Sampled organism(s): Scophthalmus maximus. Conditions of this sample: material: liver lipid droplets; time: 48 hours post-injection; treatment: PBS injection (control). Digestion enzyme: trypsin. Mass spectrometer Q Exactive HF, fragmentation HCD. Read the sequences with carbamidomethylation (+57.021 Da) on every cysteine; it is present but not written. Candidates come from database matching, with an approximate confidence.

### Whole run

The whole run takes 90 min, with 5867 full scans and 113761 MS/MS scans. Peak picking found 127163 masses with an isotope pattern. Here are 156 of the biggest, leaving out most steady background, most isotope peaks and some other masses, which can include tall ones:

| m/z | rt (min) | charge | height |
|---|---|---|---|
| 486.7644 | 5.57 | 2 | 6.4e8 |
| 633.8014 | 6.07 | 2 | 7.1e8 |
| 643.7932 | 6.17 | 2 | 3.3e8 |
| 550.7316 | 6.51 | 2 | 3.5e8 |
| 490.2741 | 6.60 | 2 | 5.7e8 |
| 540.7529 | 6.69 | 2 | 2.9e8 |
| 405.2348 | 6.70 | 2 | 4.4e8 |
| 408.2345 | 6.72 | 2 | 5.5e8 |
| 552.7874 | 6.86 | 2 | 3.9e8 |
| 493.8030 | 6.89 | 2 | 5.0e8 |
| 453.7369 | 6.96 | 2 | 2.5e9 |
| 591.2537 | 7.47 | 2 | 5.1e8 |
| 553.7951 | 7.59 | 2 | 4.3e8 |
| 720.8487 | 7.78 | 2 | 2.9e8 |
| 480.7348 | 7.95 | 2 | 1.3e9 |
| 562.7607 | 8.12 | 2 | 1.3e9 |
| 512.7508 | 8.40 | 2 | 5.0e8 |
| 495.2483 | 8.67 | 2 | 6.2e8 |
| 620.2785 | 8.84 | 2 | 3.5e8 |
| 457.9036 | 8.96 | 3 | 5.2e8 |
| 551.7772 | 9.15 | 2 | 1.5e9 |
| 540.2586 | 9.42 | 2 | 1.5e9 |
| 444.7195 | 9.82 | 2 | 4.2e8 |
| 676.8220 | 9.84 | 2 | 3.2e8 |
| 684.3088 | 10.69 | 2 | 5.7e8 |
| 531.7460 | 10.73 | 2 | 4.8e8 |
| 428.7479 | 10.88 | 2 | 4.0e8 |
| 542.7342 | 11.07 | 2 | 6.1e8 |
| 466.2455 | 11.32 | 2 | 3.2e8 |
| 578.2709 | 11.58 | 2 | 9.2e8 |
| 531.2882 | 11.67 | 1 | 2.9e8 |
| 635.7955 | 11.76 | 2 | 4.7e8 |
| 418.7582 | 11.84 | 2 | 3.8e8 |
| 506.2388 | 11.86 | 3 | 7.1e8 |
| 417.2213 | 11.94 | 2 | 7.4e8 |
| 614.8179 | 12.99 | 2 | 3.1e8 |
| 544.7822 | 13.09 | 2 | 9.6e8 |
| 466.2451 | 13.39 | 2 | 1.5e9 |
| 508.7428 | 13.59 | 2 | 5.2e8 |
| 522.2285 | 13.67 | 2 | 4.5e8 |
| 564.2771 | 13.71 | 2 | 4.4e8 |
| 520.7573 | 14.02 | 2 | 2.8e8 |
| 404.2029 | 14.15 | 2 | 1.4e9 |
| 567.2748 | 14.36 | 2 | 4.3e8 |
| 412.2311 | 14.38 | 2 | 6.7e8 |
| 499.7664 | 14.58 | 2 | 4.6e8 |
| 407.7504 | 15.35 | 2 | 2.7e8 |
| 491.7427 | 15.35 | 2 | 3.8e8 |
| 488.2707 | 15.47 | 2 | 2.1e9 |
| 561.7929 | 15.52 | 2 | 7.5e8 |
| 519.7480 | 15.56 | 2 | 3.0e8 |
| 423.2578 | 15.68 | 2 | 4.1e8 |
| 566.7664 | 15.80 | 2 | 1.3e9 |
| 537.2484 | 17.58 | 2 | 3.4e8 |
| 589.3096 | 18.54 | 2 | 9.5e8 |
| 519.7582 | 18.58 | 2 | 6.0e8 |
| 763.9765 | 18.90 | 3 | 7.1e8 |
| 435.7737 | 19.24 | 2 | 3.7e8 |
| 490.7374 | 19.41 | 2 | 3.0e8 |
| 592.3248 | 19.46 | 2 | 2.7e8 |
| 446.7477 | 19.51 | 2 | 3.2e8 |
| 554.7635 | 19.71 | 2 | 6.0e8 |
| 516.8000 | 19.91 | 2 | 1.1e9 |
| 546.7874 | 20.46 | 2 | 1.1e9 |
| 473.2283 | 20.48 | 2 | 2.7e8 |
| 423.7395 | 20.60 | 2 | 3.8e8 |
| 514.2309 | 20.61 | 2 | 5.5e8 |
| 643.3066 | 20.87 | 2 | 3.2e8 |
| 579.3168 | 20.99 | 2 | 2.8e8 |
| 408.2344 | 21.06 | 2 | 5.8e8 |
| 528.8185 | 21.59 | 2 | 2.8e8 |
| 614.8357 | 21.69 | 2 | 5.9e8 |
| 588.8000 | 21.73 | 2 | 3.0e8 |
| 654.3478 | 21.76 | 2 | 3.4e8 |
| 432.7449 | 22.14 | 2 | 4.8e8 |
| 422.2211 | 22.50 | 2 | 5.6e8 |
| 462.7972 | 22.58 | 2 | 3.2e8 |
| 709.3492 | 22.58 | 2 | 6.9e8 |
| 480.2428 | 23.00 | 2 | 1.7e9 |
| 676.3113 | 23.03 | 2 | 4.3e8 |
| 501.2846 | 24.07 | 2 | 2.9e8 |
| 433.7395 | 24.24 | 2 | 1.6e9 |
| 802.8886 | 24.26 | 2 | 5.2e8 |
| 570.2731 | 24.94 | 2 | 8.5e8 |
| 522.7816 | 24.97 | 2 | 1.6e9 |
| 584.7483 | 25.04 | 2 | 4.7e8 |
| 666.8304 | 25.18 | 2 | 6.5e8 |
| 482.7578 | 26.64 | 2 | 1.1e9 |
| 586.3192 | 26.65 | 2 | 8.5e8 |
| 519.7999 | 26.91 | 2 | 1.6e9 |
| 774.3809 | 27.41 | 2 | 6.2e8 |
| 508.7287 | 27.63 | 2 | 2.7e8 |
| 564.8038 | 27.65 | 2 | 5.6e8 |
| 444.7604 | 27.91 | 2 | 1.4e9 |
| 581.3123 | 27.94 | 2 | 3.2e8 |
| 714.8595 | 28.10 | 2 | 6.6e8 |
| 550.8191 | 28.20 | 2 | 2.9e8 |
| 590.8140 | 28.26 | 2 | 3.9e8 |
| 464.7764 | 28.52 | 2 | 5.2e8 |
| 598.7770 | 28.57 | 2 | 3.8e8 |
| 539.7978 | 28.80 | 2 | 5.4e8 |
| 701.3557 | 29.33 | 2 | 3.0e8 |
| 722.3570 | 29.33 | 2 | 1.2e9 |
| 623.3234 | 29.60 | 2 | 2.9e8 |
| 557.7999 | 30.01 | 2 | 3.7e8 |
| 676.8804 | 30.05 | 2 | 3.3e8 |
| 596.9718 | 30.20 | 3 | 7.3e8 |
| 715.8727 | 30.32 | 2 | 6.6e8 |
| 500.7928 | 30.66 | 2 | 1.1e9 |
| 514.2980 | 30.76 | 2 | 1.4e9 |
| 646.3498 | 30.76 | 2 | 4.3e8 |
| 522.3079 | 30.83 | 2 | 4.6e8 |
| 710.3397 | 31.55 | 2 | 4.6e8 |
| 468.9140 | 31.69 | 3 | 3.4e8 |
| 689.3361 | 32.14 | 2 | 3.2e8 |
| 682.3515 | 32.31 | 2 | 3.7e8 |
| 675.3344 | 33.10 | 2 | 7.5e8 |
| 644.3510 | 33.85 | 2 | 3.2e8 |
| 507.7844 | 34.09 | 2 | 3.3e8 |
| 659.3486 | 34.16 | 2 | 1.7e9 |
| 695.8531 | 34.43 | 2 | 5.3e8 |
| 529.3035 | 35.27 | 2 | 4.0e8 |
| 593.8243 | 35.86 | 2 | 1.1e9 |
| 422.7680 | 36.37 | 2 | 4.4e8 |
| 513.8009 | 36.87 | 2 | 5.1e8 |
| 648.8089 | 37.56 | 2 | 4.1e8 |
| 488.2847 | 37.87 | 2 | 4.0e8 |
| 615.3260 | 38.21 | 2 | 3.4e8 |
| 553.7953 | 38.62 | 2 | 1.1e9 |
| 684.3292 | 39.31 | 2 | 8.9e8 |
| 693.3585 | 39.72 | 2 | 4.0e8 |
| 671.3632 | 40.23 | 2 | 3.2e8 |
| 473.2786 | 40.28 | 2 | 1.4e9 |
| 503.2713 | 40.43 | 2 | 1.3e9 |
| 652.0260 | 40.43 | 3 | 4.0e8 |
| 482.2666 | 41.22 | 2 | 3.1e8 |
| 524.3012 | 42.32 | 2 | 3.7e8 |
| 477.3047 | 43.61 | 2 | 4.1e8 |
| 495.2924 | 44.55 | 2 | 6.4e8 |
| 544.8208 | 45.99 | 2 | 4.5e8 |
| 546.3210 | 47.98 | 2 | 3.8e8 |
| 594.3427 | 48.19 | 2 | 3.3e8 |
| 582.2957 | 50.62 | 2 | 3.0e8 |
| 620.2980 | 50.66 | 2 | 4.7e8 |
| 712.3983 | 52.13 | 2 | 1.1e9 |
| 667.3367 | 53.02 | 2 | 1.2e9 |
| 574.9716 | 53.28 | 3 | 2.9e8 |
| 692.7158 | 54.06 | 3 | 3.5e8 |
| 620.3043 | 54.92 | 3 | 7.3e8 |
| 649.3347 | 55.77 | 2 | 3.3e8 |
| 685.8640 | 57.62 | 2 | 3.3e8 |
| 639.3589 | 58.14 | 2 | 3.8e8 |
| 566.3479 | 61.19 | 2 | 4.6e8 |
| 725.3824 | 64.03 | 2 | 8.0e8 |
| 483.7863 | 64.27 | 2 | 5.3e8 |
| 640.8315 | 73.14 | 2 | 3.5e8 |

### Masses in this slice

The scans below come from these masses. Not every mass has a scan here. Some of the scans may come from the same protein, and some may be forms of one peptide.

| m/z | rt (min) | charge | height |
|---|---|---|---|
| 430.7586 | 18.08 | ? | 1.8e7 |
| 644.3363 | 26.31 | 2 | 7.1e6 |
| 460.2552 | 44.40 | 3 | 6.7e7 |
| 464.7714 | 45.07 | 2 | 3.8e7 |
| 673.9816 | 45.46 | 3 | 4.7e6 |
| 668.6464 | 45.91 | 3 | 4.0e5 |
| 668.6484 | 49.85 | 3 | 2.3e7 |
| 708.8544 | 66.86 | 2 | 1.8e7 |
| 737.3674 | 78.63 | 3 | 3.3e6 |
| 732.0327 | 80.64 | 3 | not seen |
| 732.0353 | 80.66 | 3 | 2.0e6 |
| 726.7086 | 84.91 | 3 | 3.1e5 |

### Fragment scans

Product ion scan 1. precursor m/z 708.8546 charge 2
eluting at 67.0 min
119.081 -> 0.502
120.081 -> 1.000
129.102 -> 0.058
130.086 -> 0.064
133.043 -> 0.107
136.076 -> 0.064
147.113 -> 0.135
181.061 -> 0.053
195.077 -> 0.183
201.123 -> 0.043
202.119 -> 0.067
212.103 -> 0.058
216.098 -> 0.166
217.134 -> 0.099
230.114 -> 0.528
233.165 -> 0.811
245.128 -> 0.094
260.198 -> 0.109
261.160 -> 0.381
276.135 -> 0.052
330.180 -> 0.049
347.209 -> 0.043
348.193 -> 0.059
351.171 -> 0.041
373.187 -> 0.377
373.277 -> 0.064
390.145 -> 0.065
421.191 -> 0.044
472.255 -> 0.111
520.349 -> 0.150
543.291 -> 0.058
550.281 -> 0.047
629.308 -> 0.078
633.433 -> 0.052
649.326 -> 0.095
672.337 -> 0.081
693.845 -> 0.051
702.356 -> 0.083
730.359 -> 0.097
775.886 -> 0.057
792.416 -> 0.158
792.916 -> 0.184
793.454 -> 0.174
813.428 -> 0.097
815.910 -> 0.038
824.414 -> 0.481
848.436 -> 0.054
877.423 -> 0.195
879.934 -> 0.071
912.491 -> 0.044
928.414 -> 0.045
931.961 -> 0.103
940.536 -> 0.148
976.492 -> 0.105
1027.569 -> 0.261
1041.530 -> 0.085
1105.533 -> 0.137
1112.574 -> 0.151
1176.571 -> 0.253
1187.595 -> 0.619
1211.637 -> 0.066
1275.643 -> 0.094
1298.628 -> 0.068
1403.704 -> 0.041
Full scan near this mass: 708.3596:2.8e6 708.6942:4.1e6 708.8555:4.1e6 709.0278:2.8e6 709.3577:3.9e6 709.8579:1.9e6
Interpreted peaks: [(120.081, "imm(F)"), (129.102, "y1-H2O"), (130.086, "y1-NH3"), (133.043, "imm(C(cam))"), (147.113, "y1"), (202.119, "a2"), (212.103, "b2-H2O"), (230.114, "b2"), (260.198, "y2"), (373.277, "y3"), (390.145, "b3"), (421.191, "internal-FCI"), (520.349, "y4"), (633.433, "y5"), (649.326, "y10-H2O^2+"), (940.536, "y7"), (1027.569, "y8"), (1187.595, "y9"), (1298.628, "y10-NH3")]
Candidate peptides:
- TQCSFCIFLLK - 99%

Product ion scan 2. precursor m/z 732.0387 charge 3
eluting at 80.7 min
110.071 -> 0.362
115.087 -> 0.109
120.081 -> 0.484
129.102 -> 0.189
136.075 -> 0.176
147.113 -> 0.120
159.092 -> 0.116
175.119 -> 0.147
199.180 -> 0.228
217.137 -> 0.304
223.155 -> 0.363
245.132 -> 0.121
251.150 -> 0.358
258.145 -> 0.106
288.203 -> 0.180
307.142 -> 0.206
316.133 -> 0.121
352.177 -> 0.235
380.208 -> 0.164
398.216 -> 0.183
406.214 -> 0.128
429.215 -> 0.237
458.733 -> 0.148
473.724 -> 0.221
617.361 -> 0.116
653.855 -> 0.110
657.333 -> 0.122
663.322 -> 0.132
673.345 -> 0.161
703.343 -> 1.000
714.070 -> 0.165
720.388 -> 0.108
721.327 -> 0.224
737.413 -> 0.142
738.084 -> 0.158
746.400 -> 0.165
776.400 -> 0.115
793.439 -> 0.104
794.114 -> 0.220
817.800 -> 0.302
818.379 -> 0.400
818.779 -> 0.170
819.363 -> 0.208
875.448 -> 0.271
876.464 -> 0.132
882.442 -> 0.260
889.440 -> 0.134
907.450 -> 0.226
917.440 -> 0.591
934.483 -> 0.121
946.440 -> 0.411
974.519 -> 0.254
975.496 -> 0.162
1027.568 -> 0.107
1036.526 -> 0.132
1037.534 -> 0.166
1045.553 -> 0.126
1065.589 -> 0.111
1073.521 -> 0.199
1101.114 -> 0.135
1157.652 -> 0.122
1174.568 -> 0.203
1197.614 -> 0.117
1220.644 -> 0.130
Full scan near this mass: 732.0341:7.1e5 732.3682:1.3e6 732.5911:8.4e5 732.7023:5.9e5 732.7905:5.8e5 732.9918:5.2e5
Interpreted peaks: [(120.081, "imm(F)"), (129.102, "y1-H2O"), (147.113, "y1"), (217.137, "a2"), (245.132, "b2"), (258.145, "internal-TGV"), (307.142, "y2"), (316.133, "internal-PM[+15.9949]A"), (352.177, "y6^2+"), (406.214, "y3"), (429.215, "internal-LPM[+15.9949]A"), (663.322, "internal-PM[+15.9949]AISF"), (673.345, "b6"), (703.343, "y6"), (818.379, "y7"), (889.440, "b8-H2O"), (907.450, "b8"), (917.440, "y8"), (975.496, "y18^2+"), (1073.521, "y10"), (1174.568, "y11")]
Candidate peptides:
- MLPM[+15.9949]AISFITGVVDPAEVCK - 98%

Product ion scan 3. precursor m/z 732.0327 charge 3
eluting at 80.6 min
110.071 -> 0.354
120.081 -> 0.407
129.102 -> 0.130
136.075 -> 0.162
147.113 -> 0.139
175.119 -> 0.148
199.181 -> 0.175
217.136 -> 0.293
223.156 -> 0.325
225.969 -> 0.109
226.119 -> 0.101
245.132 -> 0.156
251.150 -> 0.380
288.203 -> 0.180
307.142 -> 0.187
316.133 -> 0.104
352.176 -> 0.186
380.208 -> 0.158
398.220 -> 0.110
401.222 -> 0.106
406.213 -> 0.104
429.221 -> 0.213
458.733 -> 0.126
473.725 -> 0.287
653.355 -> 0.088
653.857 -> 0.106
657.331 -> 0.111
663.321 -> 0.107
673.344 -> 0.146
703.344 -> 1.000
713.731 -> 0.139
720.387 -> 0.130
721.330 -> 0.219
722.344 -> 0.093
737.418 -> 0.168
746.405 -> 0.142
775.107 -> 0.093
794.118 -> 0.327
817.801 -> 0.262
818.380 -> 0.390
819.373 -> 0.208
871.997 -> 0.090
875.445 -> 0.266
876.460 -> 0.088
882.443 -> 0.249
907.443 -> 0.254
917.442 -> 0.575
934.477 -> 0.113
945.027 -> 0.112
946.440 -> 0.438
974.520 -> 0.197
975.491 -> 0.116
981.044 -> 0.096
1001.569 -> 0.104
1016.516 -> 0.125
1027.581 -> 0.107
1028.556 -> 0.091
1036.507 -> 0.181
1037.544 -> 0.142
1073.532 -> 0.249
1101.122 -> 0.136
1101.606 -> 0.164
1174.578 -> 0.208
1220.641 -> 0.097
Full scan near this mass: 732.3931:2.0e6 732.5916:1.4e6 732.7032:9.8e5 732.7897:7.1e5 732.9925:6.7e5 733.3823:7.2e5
Same precursor as scan 2 and at about the same time. Recurring here: scan 2's y3, y6, y6^2+, y7, y8, y10, y11 and y18^2+.
Interpreted peaks: [(120.081, "imm(F)"), (129.102, "y1-H2O"), (147.113, "y1"), (217.136, "a2"), (245.132, "b2"), (307.142, "y2"), (316.133, "internal-PM[+15.9949]A"), (352.176, "y6^2+"), (406.213, "y3"), (429.221, "internal-LPM[+15.9949]A"), (663.321, "internal-PM[+15.9949]AISF"), (673.344, "b6"), (703.344, "y6"), (818.380, "y7"), (907.443, "b8"), (917.442, "y8"), (975.491, "y18^2+"), (1016.516, "y9"), (1073.532, "y10"), (1174.578, "y11")]
Candidate peptides:
- MLPM[+15.9949]AISFITGVVDPAEVCK - 90%

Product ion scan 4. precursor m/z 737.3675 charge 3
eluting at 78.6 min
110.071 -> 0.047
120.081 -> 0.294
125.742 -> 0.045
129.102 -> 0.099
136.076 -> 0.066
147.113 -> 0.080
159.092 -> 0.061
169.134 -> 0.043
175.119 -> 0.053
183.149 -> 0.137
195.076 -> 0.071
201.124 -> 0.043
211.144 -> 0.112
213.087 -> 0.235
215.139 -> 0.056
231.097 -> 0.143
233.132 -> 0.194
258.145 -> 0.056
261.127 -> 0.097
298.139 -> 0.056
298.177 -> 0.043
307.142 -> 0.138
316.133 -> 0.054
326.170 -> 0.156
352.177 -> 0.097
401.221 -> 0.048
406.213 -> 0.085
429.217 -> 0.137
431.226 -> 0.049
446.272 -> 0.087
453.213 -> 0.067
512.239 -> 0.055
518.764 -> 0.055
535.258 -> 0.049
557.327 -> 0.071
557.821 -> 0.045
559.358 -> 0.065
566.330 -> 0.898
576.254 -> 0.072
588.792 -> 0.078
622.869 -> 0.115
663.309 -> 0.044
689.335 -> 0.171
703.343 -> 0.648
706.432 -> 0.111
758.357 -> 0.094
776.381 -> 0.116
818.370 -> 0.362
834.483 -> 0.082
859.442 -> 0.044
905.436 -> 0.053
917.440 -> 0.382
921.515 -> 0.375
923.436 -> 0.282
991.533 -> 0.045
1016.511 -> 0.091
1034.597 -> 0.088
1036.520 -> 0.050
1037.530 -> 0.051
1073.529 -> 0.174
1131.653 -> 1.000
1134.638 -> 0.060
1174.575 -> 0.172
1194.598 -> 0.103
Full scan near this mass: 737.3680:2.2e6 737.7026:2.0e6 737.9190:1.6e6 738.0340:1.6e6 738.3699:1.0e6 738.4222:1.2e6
Against scan 2, the neutral mass is about 15.99 Da heavier. Recurring here: that scan's y2, y3, y6, y6^2+, y7, y8, y10 and y11. Shifted by that mass: scan 2's b6 to 689.335, b8 to 923.436.
Interpreted peaks: [(120.081, "imm(F)"), (129.102, "y1-H2O"), (147.113, "y1"), (183.149, "internal-LP-CO"), (201.124, "internal-IS"), (211.144, "internal-LP"), (213.087, "internal-DP"), (215.139, "internal-IT"), (233.132, "a2"), (258.145, "internal-TGV"), (261.127, "b2"), (298.139, "internal-PAE"), (307.142, "y2"), (316.133, "internal-PM[+15.9949]A"), (352.177, "y6^2+"), (406.213, "y3"), (429.217, "internal-LPM[+15.9949]A"), (535.258, "y4"), (576.254, "b5"), (689.335, "b6"), (703.343, "y6"), (758.357, "b7-H2O"), (818.370, "y7"), (859.442, "b8-CH4SO"), (905.436, "b8-H2O"), (917.440, "y8"), (923.436, "b8"), (1016.511, "y9"), (1036.520, "b9"), (1037.530, "b9 isotope"), (1073.529, "y10"), (1174.575, "y11"), (1194.598, "b11")]
Candidate peptides:
- M[+15.9949]LPM[+15.9949]AISFITGVVDPAEVCK - 99%
Apparently also in the isolation window: ETIPLSQFISALR (2+), giving y1 175.119, b2 231.097, y4 446.272, y5 559.358, y7 834.483, y8 921.515, y9 1034.597, y10 1131.653

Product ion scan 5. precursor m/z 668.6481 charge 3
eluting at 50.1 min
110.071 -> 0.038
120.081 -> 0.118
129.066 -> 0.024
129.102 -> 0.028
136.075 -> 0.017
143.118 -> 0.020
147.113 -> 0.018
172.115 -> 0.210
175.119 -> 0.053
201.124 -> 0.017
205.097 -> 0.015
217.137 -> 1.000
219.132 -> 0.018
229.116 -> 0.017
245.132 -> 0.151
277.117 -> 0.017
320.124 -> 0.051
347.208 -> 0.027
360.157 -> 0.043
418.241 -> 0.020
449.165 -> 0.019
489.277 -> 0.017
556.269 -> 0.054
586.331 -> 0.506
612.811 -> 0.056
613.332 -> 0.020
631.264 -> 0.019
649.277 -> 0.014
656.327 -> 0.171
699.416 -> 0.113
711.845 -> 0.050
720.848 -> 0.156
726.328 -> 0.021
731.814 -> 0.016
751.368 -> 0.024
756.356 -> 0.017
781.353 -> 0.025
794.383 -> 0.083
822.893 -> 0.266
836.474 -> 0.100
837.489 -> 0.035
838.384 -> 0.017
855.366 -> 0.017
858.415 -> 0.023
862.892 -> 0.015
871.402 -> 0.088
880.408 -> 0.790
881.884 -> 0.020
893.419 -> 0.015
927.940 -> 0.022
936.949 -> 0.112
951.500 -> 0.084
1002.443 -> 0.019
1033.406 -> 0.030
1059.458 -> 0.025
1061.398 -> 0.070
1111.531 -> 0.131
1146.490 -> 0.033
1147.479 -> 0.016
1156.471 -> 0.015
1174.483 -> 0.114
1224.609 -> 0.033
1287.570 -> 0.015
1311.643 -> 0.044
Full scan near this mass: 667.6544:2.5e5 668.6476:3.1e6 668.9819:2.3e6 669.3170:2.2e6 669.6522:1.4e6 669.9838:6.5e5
Interpreted peaks: [(110.071, "imm(H)"), (120.081, "imm(F)"), (175.119, "y1"), (201.124, "internal-SL"), (205.097, "internal-GF"), (217.137, "a2"), (229.116, "internal-ID"), (245.132, "b2"), (277.117, "internal-FE"), (320.124, "internal-DGF"), (360.157, "b3"), (418.241, "y4"), (449.165, "internal-DGFE"), (489.277, "y5"), (556.269, "y10^2+"), (586.331, "y6"), (612.811, "y11^2+"), (656.327, "y12^2+"), (699.416, "y7"), (711.845, "y13-H2O^2+"), (720.848, "y13^2+"), (794.383, "y14^2+"), (822.893, "y15^2+"), (836.474, "y8"), (871.402, "y16-H2O^2+"), (880.408, "y16^2+"), (927.940, "y17-H2O^2+"), (936.949, "y17^2+"), (951.500, "y9"), (1111.531, "y10"), (1224.609, "y11"), (1311.643, "y12")]
Candidate peptides:
- MIDGFESLCDHLPAATAR - 99%

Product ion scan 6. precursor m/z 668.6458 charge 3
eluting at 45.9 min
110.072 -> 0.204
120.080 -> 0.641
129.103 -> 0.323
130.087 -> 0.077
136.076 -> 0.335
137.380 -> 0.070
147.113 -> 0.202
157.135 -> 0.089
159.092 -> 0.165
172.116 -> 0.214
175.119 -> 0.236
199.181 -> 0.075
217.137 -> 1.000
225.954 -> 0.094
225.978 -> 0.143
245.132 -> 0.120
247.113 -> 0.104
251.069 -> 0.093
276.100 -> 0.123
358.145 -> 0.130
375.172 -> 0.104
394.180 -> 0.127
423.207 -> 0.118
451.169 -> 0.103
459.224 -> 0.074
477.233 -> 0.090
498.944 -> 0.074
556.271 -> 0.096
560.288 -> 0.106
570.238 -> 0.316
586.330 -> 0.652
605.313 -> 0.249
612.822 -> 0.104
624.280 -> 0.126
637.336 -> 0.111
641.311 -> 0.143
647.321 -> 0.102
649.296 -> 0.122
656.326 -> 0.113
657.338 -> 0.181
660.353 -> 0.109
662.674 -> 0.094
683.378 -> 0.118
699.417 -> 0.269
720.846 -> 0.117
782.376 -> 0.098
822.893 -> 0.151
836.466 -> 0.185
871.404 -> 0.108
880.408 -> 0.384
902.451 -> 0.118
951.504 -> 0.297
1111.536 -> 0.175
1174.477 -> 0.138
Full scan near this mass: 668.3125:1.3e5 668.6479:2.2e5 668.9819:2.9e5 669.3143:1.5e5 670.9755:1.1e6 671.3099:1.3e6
The same precursor as scan 5, but 4 min earlier. Recurring here: scan 5's y8, y9, y10, y10^2+, y12^2+, y13^2+, y15^2+ and y16^2+.
Interpreted peaks: [(110.072, "imm(H)"), (120.080, "imm(F)"), (175.119, "y1"), (217.137, "a2"), (245.132, "b2"), (477.233, "internal-FESL"), (556.271, "y10^2+"), (586.330, "y6"), (647.321, "y12-H2O^2+"), (656.326, "y12^2+"), (699.417, "y7"), (720.846, "y13^2+"), (822.893, "y15^2+"), (836.466, "y8"), (871.404, "y16-H2O^2+"), (880.408, "y16^2+"), (951.504, "y9"), (1111.536, "y10")]
Candidate peptides:
- MIDGFESLCDHLPAATAR - 99%

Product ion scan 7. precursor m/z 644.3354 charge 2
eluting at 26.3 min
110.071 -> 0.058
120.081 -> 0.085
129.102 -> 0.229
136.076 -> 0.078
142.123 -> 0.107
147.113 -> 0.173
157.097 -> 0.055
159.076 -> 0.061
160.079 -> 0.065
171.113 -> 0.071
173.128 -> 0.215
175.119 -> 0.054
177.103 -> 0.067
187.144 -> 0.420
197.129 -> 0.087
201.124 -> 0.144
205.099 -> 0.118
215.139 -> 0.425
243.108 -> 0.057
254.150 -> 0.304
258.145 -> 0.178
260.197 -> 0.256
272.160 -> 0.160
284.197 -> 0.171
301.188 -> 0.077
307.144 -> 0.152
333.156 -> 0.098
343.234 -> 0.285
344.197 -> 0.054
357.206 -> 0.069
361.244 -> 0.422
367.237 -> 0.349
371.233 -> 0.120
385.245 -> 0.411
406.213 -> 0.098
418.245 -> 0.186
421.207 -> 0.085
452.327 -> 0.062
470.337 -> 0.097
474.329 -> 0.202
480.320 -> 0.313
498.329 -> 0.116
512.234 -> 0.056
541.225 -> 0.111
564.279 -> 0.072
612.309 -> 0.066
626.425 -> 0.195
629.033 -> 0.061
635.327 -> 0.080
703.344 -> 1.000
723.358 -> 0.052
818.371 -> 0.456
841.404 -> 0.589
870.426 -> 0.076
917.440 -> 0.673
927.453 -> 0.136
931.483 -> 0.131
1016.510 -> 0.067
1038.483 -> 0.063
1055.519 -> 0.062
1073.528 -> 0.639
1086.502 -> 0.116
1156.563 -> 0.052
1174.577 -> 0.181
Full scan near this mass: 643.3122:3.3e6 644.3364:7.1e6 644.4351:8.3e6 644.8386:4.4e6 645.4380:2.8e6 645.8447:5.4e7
Relative to scan 3, the neutral mass is about 906.42 Da lighter. The peaks in common include that scan's y2, y3, y6, y7, y8, y9, y10 and y11.
Interpreted peaks: [(129.102, "y1-H2O"), (147.113, "y1"), (157.097, "internal-GV"), (159.076, "internal-TG"), (187.144, "a2"), (197.129, "b2-H2O"), (215.139, "b2"), (254.150, "b3-H2O"), (258.145, "internal-TGV"), (272.160, "b3"), (307.144, "y2"), (343.234, "a4"), (371.233, "b4"), (406.213, "y3"), (635.327, "parent-H2O^2+"), (703.344, "y6"), (818.371, "y7"), (917.440, "y8"), (1016.510, "y9"), (1055.519, "y10-H2O"), (1073.528, "y10"), (1156.563, "y11-H2O"), (1174.577, "y11")]
Candidate peptides:
- ITGVVDPAEVCK - 99%

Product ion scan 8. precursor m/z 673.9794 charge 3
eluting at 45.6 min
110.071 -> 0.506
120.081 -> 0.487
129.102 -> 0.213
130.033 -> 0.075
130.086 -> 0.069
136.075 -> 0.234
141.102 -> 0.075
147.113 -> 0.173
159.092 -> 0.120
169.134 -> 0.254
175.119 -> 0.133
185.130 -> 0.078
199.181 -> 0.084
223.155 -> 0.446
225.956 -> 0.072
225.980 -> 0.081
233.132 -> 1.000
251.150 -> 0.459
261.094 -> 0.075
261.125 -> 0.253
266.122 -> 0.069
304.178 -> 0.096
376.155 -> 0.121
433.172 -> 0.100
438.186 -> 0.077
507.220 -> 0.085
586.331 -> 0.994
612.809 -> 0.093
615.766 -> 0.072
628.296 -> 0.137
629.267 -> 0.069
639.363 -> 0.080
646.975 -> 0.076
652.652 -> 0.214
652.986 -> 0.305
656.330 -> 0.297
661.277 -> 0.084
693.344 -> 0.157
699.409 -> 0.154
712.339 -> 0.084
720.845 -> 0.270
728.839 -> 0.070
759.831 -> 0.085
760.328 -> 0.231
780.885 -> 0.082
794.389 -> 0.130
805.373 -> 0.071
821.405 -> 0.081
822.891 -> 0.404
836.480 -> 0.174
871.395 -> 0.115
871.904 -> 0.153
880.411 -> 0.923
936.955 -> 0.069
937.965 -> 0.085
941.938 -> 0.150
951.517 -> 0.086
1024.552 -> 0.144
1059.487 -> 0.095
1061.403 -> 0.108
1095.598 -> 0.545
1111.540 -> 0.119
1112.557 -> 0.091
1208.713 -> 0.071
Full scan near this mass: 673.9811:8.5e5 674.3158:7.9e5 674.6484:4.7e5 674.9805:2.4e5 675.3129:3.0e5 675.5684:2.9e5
Relative to scan 5, this peptide measures about 15.99 Da heavier. Shared peaks include scan 5's y10, y11^2+, y12^2+, y13^2+, y14^2+, y15^2+, y16^2+ and y17^2+. Shifted by that mass: scan 5's b2 to 261.125, b3 to 376.155.
Interpreted peaks: [(110.071, "imm(H)"), (120.081, "imm(F)"), (175.119, "y1"), (223.155, "internal-HL-CO"), (233.132, "a2"), (251.150, "internal-HL"), (261.125, "b2"), (376.155, "b3"), (433.172, "b4"), (586.331, "y6"), (612.809, "y11^2+"), (652.652, "parent-CH4SO^3+"), (652.986, "parent-CH4SO^3+ isotope"), (656.330, "y12^2+"), (699.409, "y7"), (712.339, "y13-NH3^2+"), (720.845, "y13^2+"), (794.389, "y14^2+"), (822.891, "y15^2+"), (836.480, "y8"), (871.395, "y16-H2O^2+"), (871.904, "y16-NH3^2+"), (880.411, "y16^2+"), (936.955, "y17^2+"), (951.517, "y9"), (1111.540, "y10")]
Candidate peptides:
- M[+15.9949]IDGFESLCDHLPAATAR - 99%

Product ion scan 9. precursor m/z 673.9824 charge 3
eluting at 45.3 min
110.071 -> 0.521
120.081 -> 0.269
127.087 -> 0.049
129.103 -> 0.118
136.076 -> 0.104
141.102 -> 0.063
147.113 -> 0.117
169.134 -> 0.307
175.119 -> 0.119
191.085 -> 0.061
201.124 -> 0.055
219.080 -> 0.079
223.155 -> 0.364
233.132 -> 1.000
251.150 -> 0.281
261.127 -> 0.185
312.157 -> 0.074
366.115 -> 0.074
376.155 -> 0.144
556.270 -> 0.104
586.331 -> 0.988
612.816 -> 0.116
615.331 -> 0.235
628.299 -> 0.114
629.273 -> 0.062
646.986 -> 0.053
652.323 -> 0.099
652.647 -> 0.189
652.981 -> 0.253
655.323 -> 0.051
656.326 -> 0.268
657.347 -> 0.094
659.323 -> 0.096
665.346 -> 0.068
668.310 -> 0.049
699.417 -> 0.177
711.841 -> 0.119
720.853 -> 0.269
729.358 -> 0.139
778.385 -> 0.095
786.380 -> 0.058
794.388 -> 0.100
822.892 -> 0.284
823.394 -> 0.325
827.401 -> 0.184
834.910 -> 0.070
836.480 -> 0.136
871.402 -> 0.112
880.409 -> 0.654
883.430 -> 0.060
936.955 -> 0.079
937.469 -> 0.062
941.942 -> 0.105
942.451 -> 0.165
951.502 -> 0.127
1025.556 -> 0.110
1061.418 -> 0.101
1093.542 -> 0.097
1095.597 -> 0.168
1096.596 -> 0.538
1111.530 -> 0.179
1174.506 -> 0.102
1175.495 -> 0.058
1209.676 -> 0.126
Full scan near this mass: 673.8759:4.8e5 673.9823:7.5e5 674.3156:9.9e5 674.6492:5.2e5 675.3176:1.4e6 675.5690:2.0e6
Same precursor as scan 8 and at about the same time. The peaks in common include that scan's y10, y11^2+, y12^2+, y13^2+, y14^2+, y15^2+, y16^2+ and y17^2+.
Interpreted peaks: [(110.071, "imm(H)"), (120.081, "imm(F)"), (175.119, "y1"), (201.124, "internal-SL"), (223.155, "internal-HL-CO"), (233.132, "a2"), (251.150, "internal-HL"), (261.127, "b2"), (312.157, "b3-CH4SO"), (376.155, "b3"), (556.270, "y10^2+"), (586.331, "y6"), (612.816, "y11^2+"), (652.647, "parent-CH4SO^3+"), (652.981, "parent-CH4SO^3+ isotope"), (656.326, "y12^2+"), (668.310, "parent-NH3^3+"), (699.417, "y7"), (711.841, "y13-H2O^2+"), (720.853, "y13^2+"), (794.388, "y14^2+"), (822.892, "y15^2+"), (823.394, "y15^2+ isotope"), (836.480, "y8"), (871.402, "y16-H2O^2+"), (880.409, "y16^2+"), (936.955, "y17^2+"), (951.502, "y9"), (1093.542, "y10-H2O"), (1111.530, "y10")]
Candidate peptides:
- M[+15.9949]IDGFESLCDHLPAATAR - 99%

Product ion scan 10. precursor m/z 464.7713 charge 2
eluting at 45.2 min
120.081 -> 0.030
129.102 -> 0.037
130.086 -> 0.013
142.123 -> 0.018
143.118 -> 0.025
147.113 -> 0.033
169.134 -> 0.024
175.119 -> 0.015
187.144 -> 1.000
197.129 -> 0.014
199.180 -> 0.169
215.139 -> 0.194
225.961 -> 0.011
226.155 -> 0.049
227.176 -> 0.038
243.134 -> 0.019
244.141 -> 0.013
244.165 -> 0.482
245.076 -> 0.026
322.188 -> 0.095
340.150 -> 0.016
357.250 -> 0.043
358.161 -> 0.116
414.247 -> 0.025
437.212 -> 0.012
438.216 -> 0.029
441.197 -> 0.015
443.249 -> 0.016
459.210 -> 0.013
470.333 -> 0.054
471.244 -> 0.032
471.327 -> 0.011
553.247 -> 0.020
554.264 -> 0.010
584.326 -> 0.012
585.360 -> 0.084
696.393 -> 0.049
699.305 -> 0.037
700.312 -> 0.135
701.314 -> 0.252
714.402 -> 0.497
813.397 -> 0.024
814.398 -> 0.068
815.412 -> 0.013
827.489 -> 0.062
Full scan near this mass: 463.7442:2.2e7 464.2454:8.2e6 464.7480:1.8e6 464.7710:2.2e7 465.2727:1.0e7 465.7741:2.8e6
Interpreted peaks: [(129.102, "y1-H2O"), (130.086, "y1-NH3"), (147.113, "y1"), (187.144, "a2"), (197.129, "b2-H2O"), (199.180, "internal-LL-CO"), (215.139, "b2"), (226.155, "y2-H2O"), (227.176, "internal-LL"), (243.134, "internal-LE"), (244.165, "y2"), (245.076, "internal-ED"), (340.150, "internal-LED-H2O"), (357.250, "y3"), (358.161, "internal-LED"), (414.247, "y7^2+"), (441.197, "b4-H2O"), (459.210, "b4"), (470.333, "y4"), (471.244, "internal-LEDL"), (585.360, "y5"), (696.393, "y6-H2O"), (714.402, "y6"), (827.489, "y7")]
Candidate peptides:
- TLEDLLPK - 99%

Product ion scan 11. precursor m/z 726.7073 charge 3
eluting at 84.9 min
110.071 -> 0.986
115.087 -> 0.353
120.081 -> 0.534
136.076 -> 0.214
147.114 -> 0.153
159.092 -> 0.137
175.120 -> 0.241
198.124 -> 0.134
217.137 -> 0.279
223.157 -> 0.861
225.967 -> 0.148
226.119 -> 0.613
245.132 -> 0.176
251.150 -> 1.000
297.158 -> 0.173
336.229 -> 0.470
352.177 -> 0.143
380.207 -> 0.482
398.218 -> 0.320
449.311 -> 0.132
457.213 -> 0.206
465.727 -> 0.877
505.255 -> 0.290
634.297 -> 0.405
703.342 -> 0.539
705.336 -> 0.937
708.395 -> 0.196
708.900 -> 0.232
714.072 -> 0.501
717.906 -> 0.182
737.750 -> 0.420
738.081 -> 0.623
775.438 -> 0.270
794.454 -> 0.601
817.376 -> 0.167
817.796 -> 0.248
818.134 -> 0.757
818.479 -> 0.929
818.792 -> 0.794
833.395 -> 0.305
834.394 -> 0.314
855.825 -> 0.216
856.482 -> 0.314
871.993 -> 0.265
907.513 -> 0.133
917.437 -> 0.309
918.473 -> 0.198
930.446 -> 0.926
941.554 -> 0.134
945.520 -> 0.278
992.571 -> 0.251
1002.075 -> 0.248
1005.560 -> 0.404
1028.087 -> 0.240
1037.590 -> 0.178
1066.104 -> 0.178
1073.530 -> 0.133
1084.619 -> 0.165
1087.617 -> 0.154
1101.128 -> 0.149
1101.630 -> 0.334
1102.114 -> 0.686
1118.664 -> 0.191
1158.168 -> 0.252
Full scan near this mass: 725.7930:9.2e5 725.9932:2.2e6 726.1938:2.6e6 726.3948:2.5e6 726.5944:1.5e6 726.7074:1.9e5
Relative to scan 3, the neutral mass is about 15.98 Da lighter. The peaks in common include that scan's b2, y1, y6, y6^2+, y8 and y10.
Interpreted peaks: [(120.081, "imm(F)"), (147.114, "y1"), (217.137, "a2"), (245.132, "b2"), (352.177, "y6^2+"), (703.342, "y6"), (917.437, "y8"), (1073.530, "y10")]
Candidate peptides:
- MLPMAISFITGVVDPAEVCK - 90%
Apparently also in the isolation window: HIFPPNLERPTLAVVGFIHALGAIMPQAEMQAR (5+), giving y1 175.120, b2 251.150, b3 398.218, y4 505.255, y5 634.297, y6 705.336, y7 833.395, y8 930.446

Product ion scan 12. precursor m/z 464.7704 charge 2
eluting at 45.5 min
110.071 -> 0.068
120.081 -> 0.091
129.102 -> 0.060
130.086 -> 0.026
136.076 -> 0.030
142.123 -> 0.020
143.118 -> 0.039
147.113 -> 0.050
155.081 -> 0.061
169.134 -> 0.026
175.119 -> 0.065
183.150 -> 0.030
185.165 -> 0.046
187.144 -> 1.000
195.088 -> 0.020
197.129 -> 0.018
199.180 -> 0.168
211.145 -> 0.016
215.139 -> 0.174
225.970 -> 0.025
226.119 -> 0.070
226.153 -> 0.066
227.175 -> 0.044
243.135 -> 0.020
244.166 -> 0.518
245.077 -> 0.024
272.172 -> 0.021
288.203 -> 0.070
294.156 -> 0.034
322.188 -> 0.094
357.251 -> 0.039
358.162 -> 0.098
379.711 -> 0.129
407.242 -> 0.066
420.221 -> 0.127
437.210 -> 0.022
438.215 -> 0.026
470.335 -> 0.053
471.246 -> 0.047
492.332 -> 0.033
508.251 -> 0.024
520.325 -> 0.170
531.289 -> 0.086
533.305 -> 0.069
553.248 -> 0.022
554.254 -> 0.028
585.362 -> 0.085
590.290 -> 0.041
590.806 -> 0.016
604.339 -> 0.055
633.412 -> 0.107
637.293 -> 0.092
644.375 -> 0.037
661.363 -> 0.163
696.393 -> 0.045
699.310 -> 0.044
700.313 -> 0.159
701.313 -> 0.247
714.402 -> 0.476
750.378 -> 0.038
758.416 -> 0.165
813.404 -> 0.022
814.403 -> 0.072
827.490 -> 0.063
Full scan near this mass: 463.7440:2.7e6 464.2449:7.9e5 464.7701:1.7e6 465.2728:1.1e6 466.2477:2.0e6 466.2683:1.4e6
The same precursor as scan 10 and at about the same time. Shared peaks include that scan's b2, y1, y2, y3, y4, y5, y6 and y7.
Interpreted peaks: [(129.102, "y1-H2O"), (130.086, "y1-NH3"), (147.113, "y1"), (183.150, "internal-LP-CO"), (187.144, "a2"), (197.129, "b2-H2O"), (199.180, "internal-LL-CO"), (211.145, "internal-LP"), (215.139, "b2"), (226.153, "y2-H2O"), (227.175, "internal-LL"), (243.135, "internal-LE"), (244.166, "y2"), (245.077, "internal-ED"), (357.251, "y3"), (358.162, "internal-LED"), (470.335, "y4"), (471.246, "internal-LEDL"), (585.362, "y5"), (696.393, "y6-H2O"), (714.402, "y6"), (827.490, "y7")]
Candidate peptides:
- TLEDLLPK - 99%

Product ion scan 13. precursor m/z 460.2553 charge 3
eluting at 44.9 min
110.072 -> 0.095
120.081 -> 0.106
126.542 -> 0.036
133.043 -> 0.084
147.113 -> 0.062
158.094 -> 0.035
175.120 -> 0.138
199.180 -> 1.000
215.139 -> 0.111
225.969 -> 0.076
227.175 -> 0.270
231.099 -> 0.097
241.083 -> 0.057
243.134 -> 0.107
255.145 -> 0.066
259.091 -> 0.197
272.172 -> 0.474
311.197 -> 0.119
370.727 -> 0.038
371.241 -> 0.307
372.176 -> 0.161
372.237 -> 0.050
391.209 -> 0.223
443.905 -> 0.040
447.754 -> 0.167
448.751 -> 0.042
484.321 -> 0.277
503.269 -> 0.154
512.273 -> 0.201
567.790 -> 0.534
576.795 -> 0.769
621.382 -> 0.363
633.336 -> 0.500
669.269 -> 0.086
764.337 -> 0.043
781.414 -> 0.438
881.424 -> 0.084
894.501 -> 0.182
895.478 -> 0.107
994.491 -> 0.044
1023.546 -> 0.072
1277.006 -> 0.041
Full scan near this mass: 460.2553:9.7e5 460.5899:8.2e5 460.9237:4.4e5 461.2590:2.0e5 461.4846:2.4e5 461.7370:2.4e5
Interpreted peaks: [(110.072, "imm(H)"), (133.043, "imm(C(cam))"), (158.094, "y1-NH3"), (175.120, "y1"), (199.180, "a2"), (215.139, "internal-LE-CO"), (227.175, "b2"), (231.099, "internal-EE-CO"), (241.083, "internal-EE-H2O"), (243.134, "internal-LE"), (255.145, "y2-NH3"), (259.091, "internal-EE"), (272.172, "y2"), (311.197, "y5^2+"), (371.241, "y3"), (372.176, "internal-LEE"), (391.209, "y6^2+"), (447.754, "y7^2+"), (484.321, "y4"), (503.269, "y8-H2O^2+"), (512.273, "y8^2+"), (567.790, "y9-H2O^2+"), (576.795, "y9^2+"), (621.382, "y5"), (633.336, "y10^2+"), (781.414, "y6"), (894.501, "y7"), (1023.546, "y8")]
Candidate peptides:
- LLEEICHIVPR - 99%

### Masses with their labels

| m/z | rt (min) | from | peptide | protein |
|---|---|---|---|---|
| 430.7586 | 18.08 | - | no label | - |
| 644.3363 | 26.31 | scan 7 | ITGVVDPAEVCK | Putative prosaposin-like isoform 2 (A0A2U9CF06) |
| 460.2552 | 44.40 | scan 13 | LLEEICHIVPR | Putative prosaposin-like isoform 2 (A0A2U9CF06) |
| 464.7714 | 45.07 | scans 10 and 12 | TLEDLLPK | Putative prosaposin-like isoform 2 (A0A2U9CF06) |
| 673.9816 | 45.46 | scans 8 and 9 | M[+15.9949]IDGFESLCDHLPAATAR | Putative prosaposin-like isoform 2 (A0A2U9CF06) |
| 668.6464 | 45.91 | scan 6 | MIDGFESLCDHLPAATAR | Putative prosaposin-like isoform 2 (A0A2U9CF06) |
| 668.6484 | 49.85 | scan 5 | MIDGFESLCDHLPAATAR | Putative prosaposin-like isoform 2 (A0A2U9CF06) |
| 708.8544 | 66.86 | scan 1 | TQCSFCIFLLK | Putative prosaposin-like isoform 2 (A0A2U9CF06) |
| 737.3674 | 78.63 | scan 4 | M[+15.9949]LPM[+15.9949]AISFITGVVDPAEVCK | Putative prosaposin-like isoform 2 (A0A2U9CF06) |
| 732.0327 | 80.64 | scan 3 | MLPM[+15.9949]AISFITGVVDPAEVCK | Putative prosaposin-like isoform 2 (A0A2U9CF06) |
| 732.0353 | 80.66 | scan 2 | MLPM[+15.9949]AISFITGVVDPAEVCK | Putative prosaposin-like isoform 2 (A0A2U9CF06) |
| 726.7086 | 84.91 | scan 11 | MLPMAISFITGVVDPAEVCK | Putative prosaposin-like isoform 2 (A0A2U9CF06) |

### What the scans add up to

- Scans 1, 2, 3, 4, 5, 6, 7, 8, 9, 10, 11, 12 and 13: 6 peptides of Putative prosaposin-like isoform 2 (SMAX5B_003661, A0A2U9CF06). These scans cover residues 63-80, 89-108, 144-162 and 172-182 of its 266 residues.